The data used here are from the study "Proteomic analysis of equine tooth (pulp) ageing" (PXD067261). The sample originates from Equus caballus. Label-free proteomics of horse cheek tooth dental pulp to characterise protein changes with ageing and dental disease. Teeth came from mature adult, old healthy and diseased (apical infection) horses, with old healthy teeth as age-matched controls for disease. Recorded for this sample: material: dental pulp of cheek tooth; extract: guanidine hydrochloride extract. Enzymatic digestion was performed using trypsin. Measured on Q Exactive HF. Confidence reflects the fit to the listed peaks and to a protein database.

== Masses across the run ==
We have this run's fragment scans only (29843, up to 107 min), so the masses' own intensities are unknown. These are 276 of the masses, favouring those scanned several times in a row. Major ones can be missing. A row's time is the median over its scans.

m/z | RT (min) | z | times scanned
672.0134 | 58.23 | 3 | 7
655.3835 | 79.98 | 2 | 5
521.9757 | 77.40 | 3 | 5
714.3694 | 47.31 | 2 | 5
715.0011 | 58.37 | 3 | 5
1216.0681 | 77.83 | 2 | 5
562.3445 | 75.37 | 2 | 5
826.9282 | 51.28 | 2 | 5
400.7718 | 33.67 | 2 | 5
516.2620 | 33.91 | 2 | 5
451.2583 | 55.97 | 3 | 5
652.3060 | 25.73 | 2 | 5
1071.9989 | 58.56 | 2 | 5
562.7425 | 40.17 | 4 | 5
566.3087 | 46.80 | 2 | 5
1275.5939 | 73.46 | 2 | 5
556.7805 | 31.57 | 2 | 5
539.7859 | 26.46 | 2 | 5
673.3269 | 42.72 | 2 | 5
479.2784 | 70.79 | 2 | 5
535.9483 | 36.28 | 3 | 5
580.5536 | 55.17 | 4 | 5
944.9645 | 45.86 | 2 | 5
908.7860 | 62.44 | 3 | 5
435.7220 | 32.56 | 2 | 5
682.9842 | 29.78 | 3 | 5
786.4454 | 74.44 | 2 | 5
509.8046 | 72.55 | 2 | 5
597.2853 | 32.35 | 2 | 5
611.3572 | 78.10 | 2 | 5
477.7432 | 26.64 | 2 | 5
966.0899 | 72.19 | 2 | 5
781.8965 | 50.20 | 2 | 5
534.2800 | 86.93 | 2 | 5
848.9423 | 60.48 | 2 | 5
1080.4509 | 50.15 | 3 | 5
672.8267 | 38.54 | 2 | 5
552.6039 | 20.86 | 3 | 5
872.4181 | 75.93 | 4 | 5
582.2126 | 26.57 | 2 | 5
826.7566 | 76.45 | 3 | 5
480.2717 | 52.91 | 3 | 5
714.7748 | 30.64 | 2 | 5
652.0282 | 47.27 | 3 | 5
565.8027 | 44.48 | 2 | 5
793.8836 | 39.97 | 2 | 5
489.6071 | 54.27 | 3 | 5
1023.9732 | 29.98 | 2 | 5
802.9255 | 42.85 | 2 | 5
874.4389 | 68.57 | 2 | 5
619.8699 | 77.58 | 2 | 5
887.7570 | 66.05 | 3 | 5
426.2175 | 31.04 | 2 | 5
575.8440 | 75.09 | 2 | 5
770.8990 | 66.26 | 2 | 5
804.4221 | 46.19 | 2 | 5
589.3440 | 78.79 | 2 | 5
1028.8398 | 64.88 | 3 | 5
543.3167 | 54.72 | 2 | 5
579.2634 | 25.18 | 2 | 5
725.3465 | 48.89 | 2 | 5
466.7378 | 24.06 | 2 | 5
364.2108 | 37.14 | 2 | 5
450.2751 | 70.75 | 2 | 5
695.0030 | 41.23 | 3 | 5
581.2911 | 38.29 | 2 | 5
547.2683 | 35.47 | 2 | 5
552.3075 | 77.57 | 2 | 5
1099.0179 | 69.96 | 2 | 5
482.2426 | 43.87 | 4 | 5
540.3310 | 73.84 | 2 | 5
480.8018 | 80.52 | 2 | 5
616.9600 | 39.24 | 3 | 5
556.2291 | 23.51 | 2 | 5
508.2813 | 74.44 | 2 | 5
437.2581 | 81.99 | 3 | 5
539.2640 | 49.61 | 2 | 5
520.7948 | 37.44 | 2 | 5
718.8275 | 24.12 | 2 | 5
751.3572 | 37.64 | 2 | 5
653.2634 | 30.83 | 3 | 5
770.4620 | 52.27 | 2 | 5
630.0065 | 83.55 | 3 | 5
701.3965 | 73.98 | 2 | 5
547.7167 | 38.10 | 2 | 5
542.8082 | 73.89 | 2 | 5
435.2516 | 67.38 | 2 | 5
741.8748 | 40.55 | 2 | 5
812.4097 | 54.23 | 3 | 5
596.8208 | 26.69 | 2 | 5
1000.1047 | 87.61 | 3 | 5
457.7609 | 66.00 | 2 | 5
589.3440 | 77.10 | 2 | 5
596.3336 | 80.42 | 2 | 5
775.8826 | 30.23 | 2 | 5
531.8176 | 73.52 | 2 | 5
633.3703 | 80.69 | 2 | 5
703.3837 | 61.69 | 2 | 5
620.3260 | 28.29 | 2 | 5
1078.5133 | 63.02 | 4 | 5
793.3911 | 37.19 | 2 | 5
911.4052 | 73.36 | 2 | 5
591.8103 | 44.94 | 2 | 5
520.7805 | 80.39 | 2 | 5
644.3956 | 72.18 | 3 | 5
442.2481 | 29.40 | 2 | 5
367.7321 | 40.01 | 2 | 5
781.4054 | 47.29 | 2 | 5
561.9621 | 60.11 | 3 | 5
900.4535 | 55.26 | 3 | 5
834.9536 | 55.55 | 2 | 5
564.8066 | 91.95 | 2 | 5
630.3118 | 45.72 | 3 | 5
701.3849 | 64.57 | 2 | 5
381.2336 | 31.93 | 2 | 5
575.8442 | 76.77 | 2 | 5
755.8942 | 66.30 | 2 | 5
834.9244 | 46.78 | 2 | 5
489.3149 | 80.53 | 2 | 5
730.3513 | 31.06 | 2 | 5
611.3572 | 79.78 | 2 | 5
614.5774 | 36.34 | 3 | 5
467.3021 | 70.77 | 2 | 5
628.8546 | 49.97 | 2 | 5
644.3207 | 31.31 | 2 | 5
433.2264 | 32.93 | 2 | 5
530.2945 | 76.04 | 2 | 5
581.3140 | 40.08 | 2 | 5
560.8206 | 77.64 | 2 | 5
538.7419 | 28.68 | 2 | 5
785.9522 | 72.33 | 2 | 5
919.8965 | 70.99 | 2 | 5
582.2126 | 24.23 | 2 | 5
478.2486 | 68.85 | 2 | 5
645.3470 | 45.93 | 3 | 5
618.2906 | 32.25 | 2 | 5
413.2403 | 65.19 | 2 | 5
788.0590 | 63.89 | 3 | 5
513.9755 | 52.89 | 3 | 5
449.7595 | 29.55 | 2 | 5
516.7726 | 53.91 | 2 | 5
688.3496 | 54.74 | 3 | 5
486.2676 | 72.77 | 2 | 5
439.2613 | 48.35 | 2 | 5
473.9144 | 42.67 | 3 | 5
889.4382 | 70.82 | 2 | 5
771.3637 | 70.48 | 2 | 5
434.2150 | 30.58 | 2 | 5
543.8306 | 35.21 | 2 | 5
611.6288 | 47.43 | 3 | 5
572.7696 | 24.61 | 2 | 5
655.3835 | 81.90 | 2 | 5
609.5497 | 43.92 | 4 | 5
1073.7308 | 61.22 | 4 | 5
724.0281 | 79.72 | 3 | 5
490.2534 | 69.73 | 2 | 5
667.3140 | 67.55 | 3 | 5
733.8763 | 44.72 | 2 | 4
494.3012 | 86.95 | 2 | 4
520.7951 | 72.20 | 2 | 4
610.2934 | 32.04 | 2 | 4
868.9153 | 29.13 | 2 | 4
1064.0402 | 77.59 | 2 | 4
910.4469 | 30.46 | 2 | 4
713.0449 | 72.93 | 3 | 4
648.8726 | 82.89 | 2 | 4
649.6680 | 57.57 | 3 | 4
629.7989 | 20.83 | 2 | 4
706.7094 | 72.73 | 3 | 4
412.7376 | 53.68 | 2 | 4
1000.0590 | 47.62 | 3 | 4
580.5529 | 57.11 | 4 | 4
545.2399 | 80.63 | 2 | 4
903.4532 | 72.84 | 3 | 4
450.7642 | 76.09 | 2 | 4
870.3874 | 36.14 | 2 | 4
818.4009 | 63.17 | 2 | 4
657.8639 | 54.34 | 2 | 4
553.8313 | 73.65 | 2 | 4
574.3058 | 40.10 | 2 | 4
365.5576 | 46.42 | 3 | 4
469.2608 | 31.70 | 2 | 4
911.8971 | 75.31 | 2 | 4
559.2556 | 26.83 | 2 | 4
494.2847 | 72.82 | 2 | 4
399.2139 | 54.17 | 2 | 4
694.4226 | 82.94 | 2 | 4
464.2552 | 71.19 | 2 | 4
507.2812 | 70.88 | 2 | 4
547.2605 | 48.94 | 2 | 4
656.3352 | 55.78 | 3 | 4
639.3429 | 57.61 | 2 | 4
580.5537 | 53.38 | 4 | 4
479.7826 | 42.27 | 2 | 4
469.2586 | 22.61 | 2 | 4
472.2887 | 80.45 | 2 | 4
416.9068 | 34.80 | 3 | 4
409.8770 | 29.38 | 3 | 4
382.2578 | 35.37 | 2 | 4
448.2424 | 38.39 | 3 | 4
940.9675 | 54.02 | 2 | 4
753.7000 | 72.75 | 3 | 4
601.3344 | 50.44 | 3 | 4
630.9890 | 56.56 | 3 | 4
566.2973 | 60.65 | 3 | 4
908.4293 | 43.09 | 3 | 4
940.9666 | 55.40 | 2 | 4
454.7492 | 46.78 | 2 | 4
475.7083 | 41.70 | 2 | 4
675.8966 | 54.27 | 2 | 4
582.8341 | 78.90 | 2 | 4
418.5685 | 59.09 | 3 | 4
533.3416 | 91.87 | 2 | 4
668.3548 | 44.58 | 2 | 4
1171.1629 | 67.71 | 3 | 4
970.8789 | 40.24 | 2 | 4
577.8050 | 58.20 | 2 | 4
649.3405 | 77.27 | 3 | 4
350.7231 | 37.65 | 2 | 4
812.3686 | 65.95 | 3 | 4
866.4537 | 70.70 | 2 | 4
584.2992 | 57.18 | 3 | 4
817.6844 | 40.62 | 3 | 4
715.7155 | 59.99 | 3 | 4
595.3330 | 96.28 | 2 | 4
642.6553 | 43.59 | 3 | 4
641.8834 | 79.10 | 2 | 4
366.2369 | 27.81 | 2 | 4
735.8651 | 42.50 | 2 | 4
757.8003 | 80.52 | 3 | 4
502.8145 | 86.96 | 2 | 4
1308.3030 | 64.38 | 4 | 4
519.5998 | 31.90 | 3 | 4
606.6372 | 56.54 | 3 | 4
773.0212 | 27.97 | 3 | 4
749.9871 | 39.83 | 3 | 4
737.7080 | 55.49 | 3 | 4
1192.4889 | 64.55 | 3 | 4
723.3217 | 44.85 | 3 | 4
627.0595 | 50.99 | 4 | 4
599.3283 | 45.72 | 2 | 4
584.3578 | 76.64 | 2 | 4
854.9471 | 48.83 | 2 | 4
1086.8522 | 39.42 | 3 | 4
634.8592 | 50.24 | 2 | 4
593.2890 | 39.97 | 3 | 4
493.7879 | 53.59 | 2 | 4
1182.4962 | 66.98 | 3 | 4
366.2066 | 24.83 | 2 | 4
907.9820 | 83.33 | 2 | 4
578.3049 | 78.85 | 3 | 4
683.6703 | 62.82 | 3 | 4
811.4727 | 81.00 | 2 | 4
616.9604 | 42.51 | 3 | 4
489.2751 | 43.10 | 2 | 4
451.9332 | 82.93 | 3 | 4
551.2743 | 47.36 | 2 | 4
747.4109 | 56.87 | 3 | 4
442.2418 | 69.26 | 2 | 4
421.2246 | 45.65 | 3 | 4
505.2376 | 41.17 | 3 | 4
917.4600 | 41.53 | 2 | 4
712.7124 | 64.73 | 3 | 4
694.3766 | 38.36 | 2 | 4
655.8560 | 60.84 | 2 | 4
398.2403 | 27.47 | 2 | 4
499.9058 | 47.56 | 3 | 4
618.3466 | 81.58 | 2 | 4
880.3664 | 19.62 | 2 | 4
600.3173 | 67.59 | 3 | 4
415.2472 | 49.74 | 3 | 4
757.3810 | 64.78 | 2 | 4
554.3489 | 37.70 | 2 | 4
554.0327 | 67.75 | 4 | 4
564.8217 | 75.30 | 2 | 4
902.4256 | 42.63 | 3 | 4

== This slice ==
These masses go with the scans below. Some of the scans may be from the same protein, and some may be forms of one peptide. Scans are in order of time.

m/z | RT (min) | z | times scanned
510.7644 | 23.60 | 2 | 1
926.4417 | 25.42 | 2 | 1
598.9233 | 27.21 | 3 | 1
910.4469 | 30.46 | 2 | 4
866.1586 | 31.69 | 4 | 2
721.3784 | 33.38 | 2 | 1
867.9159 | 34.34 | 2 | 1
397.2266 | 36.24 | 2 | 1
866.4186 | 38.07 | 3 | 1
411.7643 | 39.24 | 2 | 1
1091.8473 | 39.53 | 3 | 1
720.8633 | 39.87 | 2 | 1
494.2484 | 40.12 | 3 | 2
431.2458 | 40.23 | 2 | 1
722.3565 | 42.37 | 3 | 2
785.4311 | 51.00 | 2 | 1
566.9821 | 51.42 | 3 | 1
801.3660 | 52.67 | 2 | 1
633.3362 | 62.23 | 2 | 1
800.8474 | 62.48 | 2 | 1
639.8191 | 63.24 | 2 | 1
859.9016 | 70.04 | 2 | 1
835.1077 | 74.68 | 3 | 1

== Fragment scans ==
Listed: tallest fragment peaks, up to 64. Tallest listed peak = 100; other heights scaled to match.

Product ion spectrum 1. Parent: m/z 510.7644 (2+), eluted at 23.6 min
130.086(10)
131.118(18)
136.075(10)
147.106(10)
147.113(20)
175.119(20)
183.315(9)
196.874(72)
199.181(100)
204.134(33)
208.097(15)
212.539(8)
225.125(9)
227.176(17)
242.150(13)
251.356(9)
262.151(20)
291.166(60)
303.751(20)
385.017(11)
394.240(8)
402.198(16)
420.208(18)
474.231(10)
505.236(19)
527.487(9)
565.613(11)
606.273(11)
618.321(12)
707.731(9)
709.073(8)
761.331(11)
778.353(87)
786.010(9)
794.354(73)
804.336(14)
Putative peptide: LLSTADESGK
Conf.: almost certain, 99%
Ion assignments:
* 199.181 = a2
* 794.354 = y8
* 291.166 = y3
* 204.134 = y2
* 147.113 = y1
* 420.208 = y4
* 227.176 = b2
* 402.198 = y4-H2O
* 606.273 = y6
* 130.086 = y1-NH3

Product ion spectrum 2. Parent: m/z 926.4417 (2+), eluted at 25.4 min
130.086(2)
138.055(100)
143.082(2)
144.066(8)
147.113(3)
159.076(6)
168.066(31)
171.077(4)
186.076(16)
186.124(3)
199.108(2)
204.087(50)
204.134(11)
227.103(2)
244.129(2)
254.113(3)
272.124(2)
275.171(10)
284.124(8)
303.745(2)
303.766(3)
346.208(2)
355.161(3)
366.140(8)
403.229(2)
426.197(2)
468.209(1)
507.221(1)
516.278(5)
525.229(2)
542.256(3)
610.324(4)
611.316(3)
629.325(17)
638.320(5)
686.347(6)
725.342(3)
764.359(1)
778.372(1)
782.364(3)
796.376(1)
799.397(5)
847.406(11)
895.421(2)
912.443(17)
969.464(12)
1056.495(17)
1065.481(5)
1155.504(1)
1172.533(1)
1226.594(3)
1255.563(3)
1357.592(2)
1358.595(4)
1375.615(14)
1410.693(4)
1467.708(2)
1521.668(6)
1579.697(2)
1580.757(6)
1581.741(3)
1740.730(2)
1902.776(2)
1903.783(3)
Putative peptide: TGP[Oxidation]P[Oxidation]GPSGISGP[Oxidation]P[Oxidation]GP[Oxidation]P[Oxidation]GAAGK
Conf.: highly likely, 90%
Ion assignments:
* 912.443 = y10
* 629.325 = y7
* 1056.495 = y12
* 969.464 = y11
* 847.406 = y19^2
* 204.134 = y2
* 275.171 = y3
* 284.124 = GP[Oxidation]P[Oxidation] internal
* 159.076 = b2
* 686.347 = y8
* 1580.757 = y18
* 516.278 = y6
* 799.397 = y9
* 1410.693 = y16
* 782.364 = y9-NH3
* 1226.594 = y14
* 186.124 = y2-H2O
* 254.113 = b3-H2O
* 147.113 = y1
* 355.161 = P[Oxidation]GPS internal
* 272.124 = b3
* 130.086 = y1-NH3
* 346.208 = y4
* 403.229 = y5
* 895.421 = y10-NH3
* 244.129 = a3
* 525.229 = P[Oxidation]P[Oxidation]GPSG internal
* 426.197 = P[Oxidation]P[Oxidation]GAA internal
* 1467.708 = y17
* 796.376 = b9
* 468.209 = P[Oxidation]P[Oxidation]GPS internal
* 778.372 = b9-H2O

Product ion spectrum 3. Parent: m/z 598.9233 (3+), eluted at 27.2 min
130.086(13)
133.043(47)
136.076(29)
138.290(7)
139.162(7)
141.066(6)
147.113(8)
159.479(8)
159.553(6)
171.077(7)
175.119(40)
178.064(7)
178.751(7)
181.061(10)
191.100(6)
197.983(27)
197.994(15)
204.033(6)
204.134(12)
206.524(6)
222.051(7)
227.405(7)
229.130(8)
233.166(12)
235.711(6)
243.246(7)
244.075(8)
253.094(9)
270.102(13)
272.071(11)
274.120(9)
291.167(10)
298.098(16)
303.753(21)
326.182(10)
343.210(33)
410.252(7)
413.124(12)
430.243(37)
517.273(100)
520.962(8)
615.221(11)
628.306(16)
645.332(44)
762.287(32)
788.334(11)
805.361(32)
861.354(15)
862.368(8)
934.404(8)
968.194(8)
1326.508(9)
Putative peptide: TTC[Carbamidomethyl]HDFVEC[Carbamidomethyl]QSSPAR
Conf.: almost certain, 99%
Ion assignments:
* 517.273 = y5
* 133.043 = immonium C(cam)
* 645.332 = y6
* 175.119 = y1
* 430.243 = y4
* 343.210 = y3
* 805.361 = y7
* 762.287 = b6
* 298.098 = C[Carbamidomethyl]H internal
* 628.306 = y6-NH3
* 861.354 = b7
* 270.102 = C[Carbamidomethyl]H-CO internal
* 413.124 = C[Carbamidomethyl]HD internal
* 615.221 = b5
* 788.334 = y7-NH3
* 326.182 = y3-NH3
* 253.094 = HD internal
* 229.130 = y2-NH3
* 934.404 = y8

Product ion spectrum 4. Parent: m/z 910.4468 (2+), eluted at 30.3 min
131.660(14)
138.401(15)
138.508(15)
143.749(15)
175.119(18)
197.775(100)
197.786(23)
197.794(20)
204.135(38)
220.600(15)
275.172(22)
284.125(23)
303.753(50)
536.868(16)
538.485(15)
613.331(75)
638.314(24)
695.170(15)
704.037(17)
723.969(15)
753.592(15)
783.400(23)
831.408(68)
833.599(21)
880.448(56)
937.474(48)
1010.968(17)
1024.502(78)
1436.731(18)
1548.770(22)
Putative peptide: TGP[Oxidation]P[Oxidation]GPSGISGPP[Oxidation]GPP[Oxidation]GAAGK
Conf.: less likely, 30%
Other possibilities: TGPP[Oxidation]GP[Oxidation]SGISGPP[Oxidation]GPP[Oxidation]GAAGK, less likely, 5%
Ion assignments, taking the likeliest candidate:
* 1024.502 = y12
* 613.331 = y7
* 831.408 = y19^2
* 880.448 = y10
* 937.474 = y11
* 204.135 = y2
* 284.125 = GP[Oxidation]P[Oxidation] internal
* 783.400 = y9
* 275.172 = y3
* 1548.770 = y18

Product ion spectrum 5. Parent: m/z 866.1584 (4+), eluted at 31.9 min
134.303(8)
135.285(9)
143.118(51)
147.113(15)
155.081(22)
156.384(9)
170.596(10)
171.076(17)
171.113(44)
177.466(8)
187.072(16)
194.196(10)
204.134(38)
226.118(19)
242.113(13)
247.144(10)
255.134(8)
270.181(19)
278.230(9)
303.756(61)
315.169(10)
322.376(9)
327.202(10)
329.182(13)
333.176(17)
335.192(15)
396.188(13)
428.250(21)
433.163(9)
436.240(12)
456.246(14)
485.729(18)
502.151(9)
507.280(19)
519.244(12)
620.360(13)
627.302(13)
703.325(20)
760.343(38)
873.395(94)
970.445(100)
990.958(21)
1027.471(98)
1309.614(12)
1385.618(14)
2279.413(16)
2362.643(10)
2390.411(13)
Putative peptide: GLVGEP[Oxidation]GP[Oxidation]AGSKGESGNKGEP[Oxidation]GAAGPQGPP[Oxidation]GPSGEEGK
Conf.: less likely, 20%
Other possibilities: GLVGEP[Oxidation]GPAGSKGESGNKGEP[Oxidation]GAAGP[Oxidation]QGPP[Oxidation]GPSGEEGK, less likely, 10%
Ion assignments, taking the likeliest candidate:
* 970.445 = y10
* 1027.471 = y11
* 873.395 = y9
* 143.118 = a2
* 171.113 = b2
* 204.134 = y2
* 760.343 = y8
* 155.081 = GP internal
* 428.250 = a5
* 703.325 = y7
* 226.118 = PQ internal
* 270.181 = b3
* 485.729 = y10^2
* 333.176 = y3
* 171.076 = P[Oxidation]G internal
* 187.072 = GE internal
* 147.113 = y1
* 456.246 = b5
* 396.188 = QGPP[Oxidation] internal
* 242.113 = GP[Oxidation]A internal
* 519.244 = y5
* 1309.614 = y14
* 327.202 = b4
* 315.169 = y3-H2O

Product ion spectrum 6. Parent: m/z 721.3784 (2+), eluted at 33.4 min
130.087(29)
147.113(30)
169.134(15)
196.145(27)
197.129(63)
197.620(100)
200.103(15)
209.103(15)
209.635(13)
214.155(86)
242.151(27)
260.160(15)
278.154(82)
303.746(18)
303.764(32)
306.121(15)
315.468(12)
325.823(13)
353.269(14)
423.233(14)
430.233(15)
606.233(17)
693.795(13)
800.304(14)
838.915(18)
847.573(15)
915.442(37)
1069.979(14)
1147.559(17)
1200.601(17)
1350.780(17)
Putative peptide: QIATLHAQVSDMK
Conf.: highly likely, 90%
Ion assignments:
* 214.155 = a2
* 278.154 = y2
* 915.442 = y8
* 147.113 = y1
* 130.087 = y1-NH3
* 242.151 = b2
* 1200.601 = y11
* 200.103 = AQ internal
* 209.103 = HA internal
* 423.233 = b8-H2O^2

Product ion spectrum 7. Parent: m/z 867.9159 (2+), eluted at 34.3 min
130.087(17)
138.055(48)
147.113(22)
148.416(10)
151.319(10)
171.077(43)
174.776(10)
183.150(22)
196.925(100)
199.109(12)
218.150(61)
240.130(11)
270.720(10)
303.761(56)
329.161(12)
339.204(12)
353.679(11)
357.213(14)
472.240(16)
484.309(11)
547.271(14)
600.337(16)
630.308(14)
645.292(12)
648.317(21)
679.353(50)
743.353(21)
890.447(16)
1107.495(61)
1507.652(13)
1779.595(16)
Putative peptide: KVEDGVGC[Carbamidomethyl]LETAEEAK
Conf.: almost certain, 99%
Ion assignments:
* 218.150 = y2
* 1107.495 = y10
* 147.113 = y1
* 648.317 = y6
* 130.087 = y1-NH3
* 890.447 = y8
* 472.240 = b4
* 547.271 = y5
* 357.213 = b3
* 1507.652 = y14
* 339.204 = b3-H2O

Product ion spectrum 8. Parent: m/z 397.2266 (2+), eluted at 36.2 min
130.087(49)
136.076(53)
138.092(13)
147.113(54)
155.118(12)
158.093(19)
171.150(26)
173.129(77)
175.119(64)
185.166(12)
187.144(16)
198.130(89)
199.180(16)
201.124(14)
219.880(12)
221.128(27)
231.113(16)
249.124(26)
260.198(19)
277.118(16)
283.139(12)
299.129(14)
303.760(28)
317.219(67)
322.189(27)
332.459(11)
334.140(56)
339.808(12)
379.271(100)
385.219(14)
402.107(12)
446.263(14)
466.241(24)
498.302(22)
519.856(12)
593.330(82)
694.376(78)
Putative peptide: VTFEGLK
Conf.: almost certain, 99%
Ion assignments:
* 593.330 = y5
* 694.376 = y6
* 173.129 = a2
* 317.219 = y3
* 334.140 = FEG internal
* 147.113 = y1
* 130.087 = y1-NH3
* 260.198 = y2
* 446.263 = y4
* 201.124 = b2

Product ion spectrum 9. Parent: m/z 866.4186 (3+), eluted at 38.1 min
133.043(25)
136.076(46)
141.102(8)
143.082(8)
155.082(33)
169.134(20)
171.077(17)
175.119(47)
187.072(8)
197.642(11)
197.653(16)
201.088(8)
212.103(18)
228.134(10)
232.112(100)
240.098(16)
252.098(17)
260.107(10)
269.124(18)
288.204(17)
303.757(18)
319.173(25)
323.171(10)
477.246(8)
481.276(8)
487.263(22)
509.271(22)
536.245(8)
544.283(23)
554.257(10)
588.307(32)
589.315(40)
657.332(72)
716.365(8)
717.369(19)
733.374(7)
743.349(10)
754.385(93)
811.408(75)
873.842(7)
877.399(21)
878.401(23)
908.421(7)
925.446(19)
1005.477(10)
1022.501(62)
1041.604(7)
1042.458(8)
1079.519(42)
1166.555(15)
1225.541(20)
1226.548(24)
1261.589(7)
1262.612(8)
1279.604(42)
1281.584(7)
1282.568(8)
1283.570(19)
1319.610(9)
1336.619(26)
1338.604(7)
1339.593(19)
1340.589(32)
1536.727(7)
Putative peptide: GENGPVGPTGPVGAAGP[Oxidation]SGPNGPP[Oxidation]GPAGSR
Conf.: highly likely, 90%
Ion assignments:
* 754.385 = y8
* 811.408 = y9
* 657.332 = y7
* 1022.501 = y11
* 175.119 = y1
* 1279.604 = y14
* 1079.519 = y12
* 155.082 = GP internal
* 1336.619 = y15
* 319.173 = y3
* 544.283 = y6
* 509.271 = PVGPTG internal
* 487.263 = y5
* 925.446 = y10
* 269.124 = NGP internal
* 212.103 = PN internal
* 171.077 = GP[Oxidation] internal
* 1166.555 = y13
* 228.134 = VGA internal
* 554.257 = b6
* 1005.477 = y11-NH3
* 201.088 = P[Oxidation]S internal
* 187.072 = b2
* 536.245 = b6-H2O
* 143.082 = AA internal
* 1261.589 = y14-H2O
* 908.421 = y10-NH3

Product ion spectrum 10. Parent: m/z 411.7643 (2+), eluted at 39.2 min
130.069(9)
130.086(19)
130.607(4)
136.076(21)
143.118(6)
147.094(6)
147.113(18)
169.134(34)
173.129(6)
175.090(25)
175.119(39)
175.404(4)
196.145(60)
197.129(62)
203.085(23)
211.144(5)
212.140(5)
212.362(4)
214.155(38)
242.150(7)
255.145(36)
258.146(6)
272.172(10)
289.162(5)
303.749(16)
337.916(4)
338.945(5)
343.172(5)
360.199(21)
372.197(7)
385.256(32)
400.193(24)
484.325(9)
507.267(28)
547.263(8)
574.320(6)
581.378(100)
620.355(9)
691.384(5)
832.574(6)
Putative peptide: QLPVLPR
Conf.: almost certain, 98%
Ion assignments:
* 581.378 = y5
* 175.119 = y1
* 214.155 = a2
* 255.145 = y2-NH3
* 385.256 = y3
* 272.172 = y2
* 484.325 = y4
* 242.150 = b2

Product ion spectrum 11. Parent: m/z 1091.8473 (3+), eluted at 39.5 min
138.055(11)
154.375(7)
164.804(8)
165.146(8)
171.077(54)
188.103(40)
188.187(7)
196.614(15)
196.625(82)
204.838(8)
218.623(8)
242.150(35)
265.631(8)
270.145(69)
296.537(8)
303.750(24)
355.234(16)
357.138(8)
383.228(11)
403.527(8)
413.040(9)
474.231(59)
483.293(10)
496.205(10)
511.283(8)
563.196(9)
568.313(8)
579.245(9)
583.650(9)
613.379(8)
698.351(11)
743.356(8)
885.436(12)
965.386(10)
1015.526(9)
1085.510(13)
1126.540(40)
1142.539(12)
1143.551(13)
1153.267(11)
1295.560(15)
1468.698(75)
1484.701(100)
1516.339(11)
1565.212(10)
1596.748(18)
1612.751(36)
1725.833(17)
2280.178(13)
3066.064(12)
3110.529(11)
Putative peptide: no confident match

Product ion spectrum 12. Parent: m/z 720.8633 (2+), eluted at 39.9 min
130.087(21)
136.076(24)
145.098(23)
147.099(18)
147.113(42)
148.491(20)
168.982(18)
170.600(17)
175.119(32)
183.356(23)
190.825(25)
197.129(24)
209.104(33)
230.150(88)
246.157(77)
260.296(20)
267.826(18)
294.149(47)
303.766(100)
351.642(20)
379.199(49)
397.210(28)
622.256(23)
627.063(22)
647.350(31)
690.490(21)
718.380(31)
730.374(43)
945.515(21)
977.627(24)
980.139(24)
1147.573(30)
Putative peptide: [Gln->pyro-Glu]-QIATLHAQVSDM[Oxidation]K
Conf.: almost certain, 99%
Ion assignments:
* 230.150 = y2-CH4SO
* 379.199 = b4-H2O
* 294.149 = y2
* 730.374 = y7-CH4SO
* 147.113 = y1
* 647.350 = b6
* 718.380 = b7
* 1147.573 = b11
* 397.210 = b4
* 197.129 = a2
* 945.515 = b9
* 130.087 = y1-NH3

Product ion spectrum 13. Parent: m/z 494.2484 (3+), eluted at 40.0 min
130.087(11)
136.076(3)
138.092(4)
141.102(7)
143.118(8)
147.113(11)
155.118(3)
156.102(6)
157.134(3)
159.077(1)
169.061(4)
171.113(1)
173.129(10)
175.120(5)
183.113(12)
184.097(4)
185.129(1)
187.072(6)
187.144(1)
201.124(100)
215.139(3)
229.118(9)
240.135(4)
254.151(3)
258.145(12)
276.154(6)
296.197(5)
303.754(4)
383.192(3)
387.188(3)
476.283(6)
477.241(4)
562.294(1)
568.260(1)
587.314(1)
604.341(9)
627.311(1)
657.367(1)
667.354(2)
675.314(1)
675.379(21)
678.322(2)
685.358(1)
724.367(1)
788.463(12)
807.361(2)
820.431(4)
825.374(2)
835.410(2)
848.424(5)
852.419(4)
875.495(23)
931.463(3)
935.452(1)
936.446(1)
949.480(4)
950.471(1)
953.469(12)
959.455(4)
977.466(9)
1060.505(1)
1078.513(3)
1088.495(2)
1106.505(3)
Putative peptide: DLEGLTQRYEEK
Conf.: almost certain, 99%
Ion assignments:
* 201.124 = a2
* 953.469 = y7
* 258.145 = y2-H2O
* 130.087 = y1-NH3
* 147.113 = y1
* 229.118 = b2
* 143.118 = GL-CO internal
* 187.072 = EG internal
* 276.154 = y2
* 169.061 = EG-H2O internal
* 477.241 = y7^2
* 852.419 = y6
* 136.076 = immonium Y
* 215.139 = LT internal
* 387.188 = y3-H2O
* 835.410 = y6-NH3
* 159.077 = EG-CO internal
* 936.446 = y7-NH3
* 171.113 = GL internal
* 935.452 = y7-H2O
* 562.294 = y9^2
* 724.367 = y5
* 187.144 = LT-CO internal
* 568.260 = y4
Looks chimeric with: ISLAQSLTR/2 at m/z 494.79, with y1 175.120, y4 476.283, y5 604.341, y6 675.379, y7 788.463, y8 875.495

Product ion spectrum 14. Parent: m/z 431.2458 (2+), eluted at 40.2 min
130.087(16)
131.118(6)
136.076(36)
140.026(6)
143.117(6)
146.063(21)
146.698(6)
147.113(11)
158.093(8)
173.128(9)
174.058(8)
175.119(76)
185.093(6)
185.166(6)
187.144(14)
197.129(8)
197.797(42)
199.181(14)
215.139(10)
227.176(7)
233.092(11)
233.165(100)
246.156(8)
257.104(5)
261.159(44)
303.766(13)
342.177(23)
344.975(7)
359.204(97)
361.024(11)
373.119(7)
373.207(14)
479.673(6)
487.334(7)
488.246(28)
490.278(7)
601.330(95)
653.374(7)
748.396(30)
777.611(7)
Putative peptide: LFLEPSR
Conf.: almost certain, 99%
Ion assignments:
* 233.165 = a2
* 359.204 = y3
* 601.330 = y5
* 175.119 = y1
* 261.159 = b2
* 748.396 = y6
* 488.246 = y4
* 342.177 = y3-NH3
* 158.093 = y1-NH3
* 185.093 = PS internal

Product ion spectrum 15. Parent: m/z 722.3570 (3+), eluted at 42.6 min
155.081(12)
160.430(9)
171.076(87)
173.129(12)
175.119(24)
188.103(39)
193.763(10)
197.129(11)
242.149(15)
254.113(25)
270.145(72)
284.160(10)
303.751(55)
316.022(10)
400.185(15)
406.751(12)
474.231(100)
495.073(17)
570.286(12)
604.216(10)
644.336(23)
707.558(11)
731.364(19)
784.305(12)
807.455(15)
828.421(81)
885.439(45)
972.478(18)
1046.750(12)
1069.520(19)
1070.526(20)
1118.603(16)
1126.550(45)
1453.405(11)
Putative peptide: GEP[Oxidation]GVLGAP[Oxidation]GTAGPSGPSGLP[Oxidation]GER
Conf.: about even, 40%
Ion assignments:
* 474.231 = y4
* 171.076 = P[Oxidation]G internal
* 828.421 = y8
* 270.145 = P[Oxidation]GV internal
* 885.439 = y9
* 1126.550 = y12
* 175.119 = y1
* 644.336 = y6
* 1070.526 = y11 M+1
* 731.364 = y7
* 1069.520 = y11
* 972.478 = y10
* 400.185 = P[Oxidation]GTAG internal
* 242.149 = LGA internal
* 570.286 = y5-NH3
* 155.081 = GP internal
* 284.160 = GLP[Oxidation] internal

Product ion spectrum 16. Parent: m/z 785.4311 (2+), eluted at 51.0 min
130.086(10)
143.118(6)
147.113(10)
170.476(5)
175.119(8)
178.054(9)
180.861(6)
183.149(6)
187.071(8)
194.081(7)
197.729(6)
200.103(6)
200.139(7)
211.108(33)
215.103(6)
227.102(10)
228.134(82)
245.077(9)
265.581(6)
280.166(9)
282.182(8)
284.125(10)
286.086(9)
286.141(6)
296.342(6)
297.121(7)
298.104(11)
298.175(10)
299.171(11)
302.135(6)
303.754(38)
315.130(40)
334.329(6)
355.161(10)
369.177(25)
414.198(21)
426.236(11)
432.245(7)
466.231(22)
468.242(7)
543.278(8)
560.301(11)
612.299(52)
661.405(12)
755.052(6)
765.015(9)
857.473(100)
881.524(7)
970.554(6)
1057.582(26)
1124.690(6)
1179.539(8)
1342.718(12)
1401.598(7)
Putative peptide: VQADVSLPSIQADVK
Conf.: almost certain, 99%
Ion assignments:
* 857.473 = y8
* 228.134 = b2
* 612.299 = PSIQAD internal
* 315.130 = QAD internal
* 211.108 = b2-NH3
* 1057.582 = y10
* 414.198 = b4
* 1342.718 = y13
* 426.236 = PSIQ internal
* 299.171 = b3
* 560.301 = y5
* 130.086 = y1-NH3
* 147.113 = y1
* 284.125 = DVS-H2O internal
* 298.175 = SLP internal
* 280.166 = SLP-H2O internal
* 187.071 = AD internal
* 543.278 = y5-NH3
* 432.245 = y4
* 200.139 = a2
* 970.554 = y9
* 302.135 = DVS internal
* 200.103 = QA internal
* 286.141 = ADV internal
* 215.103 = DV internal

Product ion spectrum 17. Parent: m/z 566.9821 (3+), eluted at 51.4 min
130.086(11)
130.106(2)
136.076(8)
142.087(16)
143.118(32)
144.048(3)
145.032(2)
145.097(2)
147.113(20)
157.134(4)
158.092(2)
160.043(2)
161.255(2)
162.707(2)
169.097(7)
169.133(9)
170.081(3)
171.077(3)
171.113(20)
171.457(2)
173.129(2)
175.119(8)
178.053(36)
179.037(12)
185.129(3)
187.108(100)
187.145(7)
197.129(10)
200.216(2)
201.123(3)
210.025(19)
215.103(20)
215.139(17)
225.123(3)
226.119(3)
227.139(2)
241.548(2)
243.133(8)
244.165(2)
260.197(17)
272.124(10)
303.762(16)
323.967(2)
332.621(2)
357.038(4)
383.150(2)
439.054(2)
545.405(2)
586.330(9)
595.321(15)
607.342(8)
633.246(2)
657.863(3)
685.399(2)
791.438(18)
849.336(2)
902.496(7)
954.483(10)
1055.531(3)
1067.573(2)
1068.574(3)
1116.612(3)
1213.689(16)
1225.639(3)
Putative peptide: DVGITPTIIRDEELK
Conf.: almost certain, 99%
Ion assignments:
* 187.108 = a2
* 147.113 = y1
* 215.103 = b2
* 260.197 = y2
* 1213.689 = y10
* 130.086 = y1-NH3
* 272.124 = b3
* 607.342 = y10^2
* 902.496 = y7
* 657.863 = y11^2

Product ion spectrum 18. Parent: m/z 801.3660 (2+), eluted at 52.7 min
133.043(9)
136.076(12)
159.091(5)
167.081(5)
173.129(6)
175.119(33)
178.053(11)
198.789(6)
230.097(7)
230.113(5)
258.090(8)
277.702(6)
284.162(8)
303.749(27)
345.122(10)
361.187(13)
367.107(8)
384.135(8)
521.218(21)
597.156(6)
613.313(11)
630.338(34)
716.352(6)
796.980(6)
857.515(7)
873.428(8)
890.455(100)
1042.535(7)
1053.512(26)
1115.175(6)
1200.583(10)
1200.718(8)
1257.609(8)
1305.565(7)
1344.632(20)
Putative peptide: C[Carbamidomethyl]PSGFYPYPMQVR
Conf.: almost certain, 99%
Ion assignments:
* 890.455 = y7
* 630.338 = y5
* 175.119 = y1
* 1053.512 = y8
* 1344.632 = y11
* 136.076 = immonium Y
* 613.313 = y5-NH3
* 1200.583 = y9
* 345.122 = b3
* 133.043 = a1
* 384.135 = b4-H2O
* 873.428 = y7-NH3
* 1257.609 = y10
* 258.090 = b2
* 230.097 = a2

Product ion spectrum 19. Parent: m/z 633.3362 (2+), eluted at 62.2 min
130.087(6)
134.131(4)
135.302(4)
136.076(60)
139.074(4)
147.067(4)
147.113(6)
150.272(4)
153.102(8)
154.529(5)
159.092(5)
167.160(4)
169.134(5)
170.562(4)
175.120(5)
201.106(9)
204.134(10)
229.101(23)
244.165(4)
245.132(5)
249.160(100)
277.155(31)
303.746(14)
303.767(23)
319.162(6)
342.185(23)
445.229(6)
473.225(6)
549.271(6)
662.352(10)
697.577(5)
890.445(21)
Putative peptide: YIVPMLMVDGK
Conf.: almost certain, 99%
Ion assignments:
* 249.160 = a2
* 136.076 = immonium Y
* 277.155 = b2
* 342.185 = PML internal
* 229.101 = PM internal
* 890.445 = y8
* 204.134 = y2
* 662.352 = y6
* 201.106 = PM-CO internal
* 549.271 = y5
* 319.162 = y3
* 147.113 = y1
* 473.225 = PMLM internal
* 130.087 = y1-NH3
* 245.132 = ML internal

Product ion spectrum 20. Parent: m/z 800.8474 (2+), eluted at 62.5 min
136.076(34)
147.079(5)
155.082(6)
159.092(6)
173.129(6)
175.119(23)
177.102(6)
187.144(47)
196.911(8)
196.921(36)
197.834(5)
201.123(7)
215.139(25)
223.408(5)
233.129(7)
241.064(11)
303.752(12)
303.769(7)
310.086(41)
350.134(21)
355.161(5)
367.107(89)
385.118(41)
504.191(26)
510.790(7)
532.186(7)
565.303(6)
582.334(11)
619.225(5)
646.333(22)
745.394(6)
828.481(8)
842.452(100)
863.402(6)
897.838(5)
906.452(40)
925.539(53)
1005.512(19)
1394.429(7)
Putative peptide: C[Pyro-carbamidomethyl]PSGFYPYPM[Oxidation]QVR
Conf.: about even, 50%
Other possibilities: C[Pyro-carbamidomethyl]PSGFYPYP[Oxidation]MQVR, less likely, 25%
Ion assignments, taking the likeliest candidate:
* 842.452 = y7-CH4SO
* 367.107 = b4-H2O
* 385.118 = b4
* 310.086 = b3-H2O
* 906.452 = y7
* 136.076 = immonium Y
* 504.191 = a5
* 175.119 = y1
* 646.333 = y5
* 1005.512 = y8-CH4SO
* 241.064 = b2
* 582.334 = y5-CH4SO
* 532.186 = b5

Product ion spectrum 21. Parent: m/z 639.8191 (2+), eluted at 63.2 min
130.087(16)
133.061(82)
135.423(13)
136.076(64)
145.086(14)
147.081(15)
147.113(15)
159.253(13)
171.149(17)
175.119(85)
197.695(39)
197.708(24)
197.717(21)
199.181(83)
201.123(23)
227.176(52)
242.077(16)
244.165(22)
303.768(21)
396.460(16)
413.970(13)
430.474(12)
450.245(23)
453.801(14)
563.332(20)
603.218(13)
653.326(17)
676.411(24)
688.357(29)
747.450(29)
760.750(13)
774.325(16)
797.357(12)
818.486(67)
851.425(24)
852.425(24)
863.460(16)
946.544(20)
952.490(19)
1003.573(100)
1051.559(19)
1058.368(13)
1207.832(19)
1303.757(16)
Putative peptide: DC[Carbamidomethyl]GGAAAILGAFR
Conf.: almost certain, 99%
Ion assignments:
* 1003.573 = y11
* 175.119 = y1
* 818.486 = y8
* 747.450 = y7
* 676.411 = y6
* 450.245 = y4
* 563.332 = y5
* 946.544 = y10
* 603.218 = b7

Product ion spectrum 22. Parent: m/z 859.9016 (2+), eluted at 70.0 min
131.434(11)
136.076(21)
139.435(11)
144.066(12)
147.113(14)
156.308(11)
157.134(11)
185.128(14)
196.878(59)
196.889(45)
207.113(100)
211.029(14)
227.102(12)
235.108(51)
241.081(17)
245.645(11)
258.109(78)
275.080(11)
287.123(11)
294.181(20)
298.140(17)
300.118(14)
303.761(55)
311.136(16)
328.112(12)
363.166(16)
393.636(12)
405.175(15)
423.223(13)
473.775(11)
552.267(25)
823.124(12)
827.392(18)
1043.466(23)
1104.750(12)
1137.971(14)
Putative peptide: SFQEALSEFQEEFK
Conf.: almost certain, 99%
Ion assignments:
* 207.113 = a2
* 235.108 = b2
* 552.267 = y4
* 1043.466 = y8
* 294.181 = y2
* 827.392 = y6
* 363.166 = b3
* 405.175 = FQE internal
* 147.113 = y1
* 423.223 = y3

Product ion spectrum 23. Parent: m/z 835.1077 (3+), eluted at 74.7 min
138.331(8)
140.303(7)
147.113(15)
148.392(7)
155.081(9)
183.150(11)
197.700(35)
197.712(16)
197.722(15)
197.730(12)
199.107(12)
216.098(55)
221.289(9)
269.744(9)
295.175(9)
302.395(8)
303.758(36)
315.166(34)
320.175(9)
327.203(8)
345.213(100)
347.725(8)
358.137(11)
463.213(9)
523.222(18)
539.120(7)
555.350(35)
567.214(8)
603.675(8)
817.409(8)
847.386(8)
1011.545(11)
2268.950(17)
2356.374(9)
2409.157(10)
Putative peptide: TNVLSAATPYFDLVNQDVPIPTK
Conf.: highly likely, 90%
Ion assignments:
* 345.213 = y3
* 216.098 = b2
* 555.350 = y5
* 315.166 = b3
* 523.222 = PYFD internal
* 147.113 = y1
* 199.107 = TP internal
* 358.137 = NQD internal
* 1011.545 = y9
* 327.203 = y3-H2O

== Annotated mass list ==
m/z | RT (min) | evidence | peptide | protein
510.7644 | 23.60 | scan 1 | LLSTADESGK | TSPAN8
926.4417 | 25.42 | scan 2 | TGP[Oxidation]P[Oxidation]GPSGISGP[Oxidation]P[Oxidation]GP[Oxidation]P[Oxidation]GAAGK | COL1A2
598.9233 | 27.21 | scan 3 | TTC[Carbamidomethyl]HDFVEC[Carbamidomethyl]QSSPAR | FBLN2
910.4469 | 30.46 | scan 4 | TGP[Oxidation]P[Oxidation]GPSGISGPP[Oxidation]GPP[Oxidation]GAAGK (only a guess) | COL1A2, if the peptide is right
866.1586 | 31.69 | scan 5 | GLVGEP[Oxidation]GP[Oxidation]AGSKGESGNKGEP[Oxidation]GAAGPQGPP[Oxidation]GPSGEEGK (only a guess) | COL1A2, if the peptide is right
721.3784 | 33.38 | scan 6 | QIATLHAQVSDMK | MYH9
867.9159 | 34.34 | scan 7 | KVEDGVGC[Carbamidomethyl]LETAEEAK | MYH9
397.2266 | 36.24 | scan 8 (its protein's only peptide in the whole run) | VTFEGLK | SPECC1 (rests on one peptide)
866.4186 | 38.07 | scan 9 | GENGPVGPTGPVGAAGP[Oxidation]SGPNGPP[Oxidation]GPAGSR | COL1A2
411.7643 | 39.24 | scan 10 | QLPVLPR | FBLN2
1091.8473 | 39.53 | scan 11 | unknown | -
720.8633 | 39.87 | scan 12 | [Gln->pyro-Glu]-QIATLHAQVSDM[Oxidation]K | MYH9
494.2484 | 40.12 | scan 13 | DLEGLTQRYEEK | MYH9
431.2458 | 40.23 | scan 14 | LFLEPSR | PLG
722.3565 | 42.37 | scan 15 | GEP[Oxidation]GVLGAP[Oxidation]GTAGPSGPSGLP[Oxidation]GER (only a guess) | COL1A2, if the peptide is right
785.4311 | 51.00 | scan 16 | VQADVSLPSIQADVK | AHNAK nucleoprotein 2 (A0A9L0S2L4)
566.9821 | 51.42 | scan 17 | DVGITPTIIRDEELK | NPEPL1
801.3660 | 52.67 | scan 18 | C[Carbamidomethyl]PSGFYPYPMQVR | CFB
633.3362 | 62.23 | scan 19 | YIVPMLMVDGK | AKR1A1
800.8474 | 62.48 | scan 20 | C[Pyro-carbamidomethyl]PSGFYPYPM[Oxidation]QVR (only a guess) | CFB, if the peptide is right
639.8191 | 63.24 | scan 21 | DC[Carbamidomethyl]GGAAAILGAFR | NPEPL1
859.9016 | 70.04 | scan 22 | SFQEALSEFQEEFK | TSPAN8
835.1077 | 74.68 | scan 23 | TNVLSAATPYFDLVNQDVPIPTK | MOXD1

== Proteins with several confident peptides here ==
- Scans 1 and 22: 2 peptides of Tetraspanin (TSPAN8, H9H043). These scans cover residues 127-150 of its 238 residues.
- Scans 2 and 9: 2 peptides of Collagen type I alpha 2 chain (COL1A2, F6RTI8). These scans cover residues 746-775 and 793-813 of its 1364 residues. Scans 4, 5 and 15 may belong here too.
- Scans 3 and 10: 2 peptides of Fibulin-2 (FBLN2, F6YCN2). These scans cover residues 407-413 and 1117-1131 of its 1230 residues.
- Scans 6, 7, 12 and 13: 3 peptides of Myosin-9 (MYH9, F6X485). These scans cover residues 1379-1391, 1393-1408 and 1414-1425 of its 1981 residues.
- Scans 17 and 21: 2 peptides of Aminopeptidase like 1 (NPEPL1, A0A3Q2I8G2). These scans cover residues 207-221 and 317-329 of its 557 residues.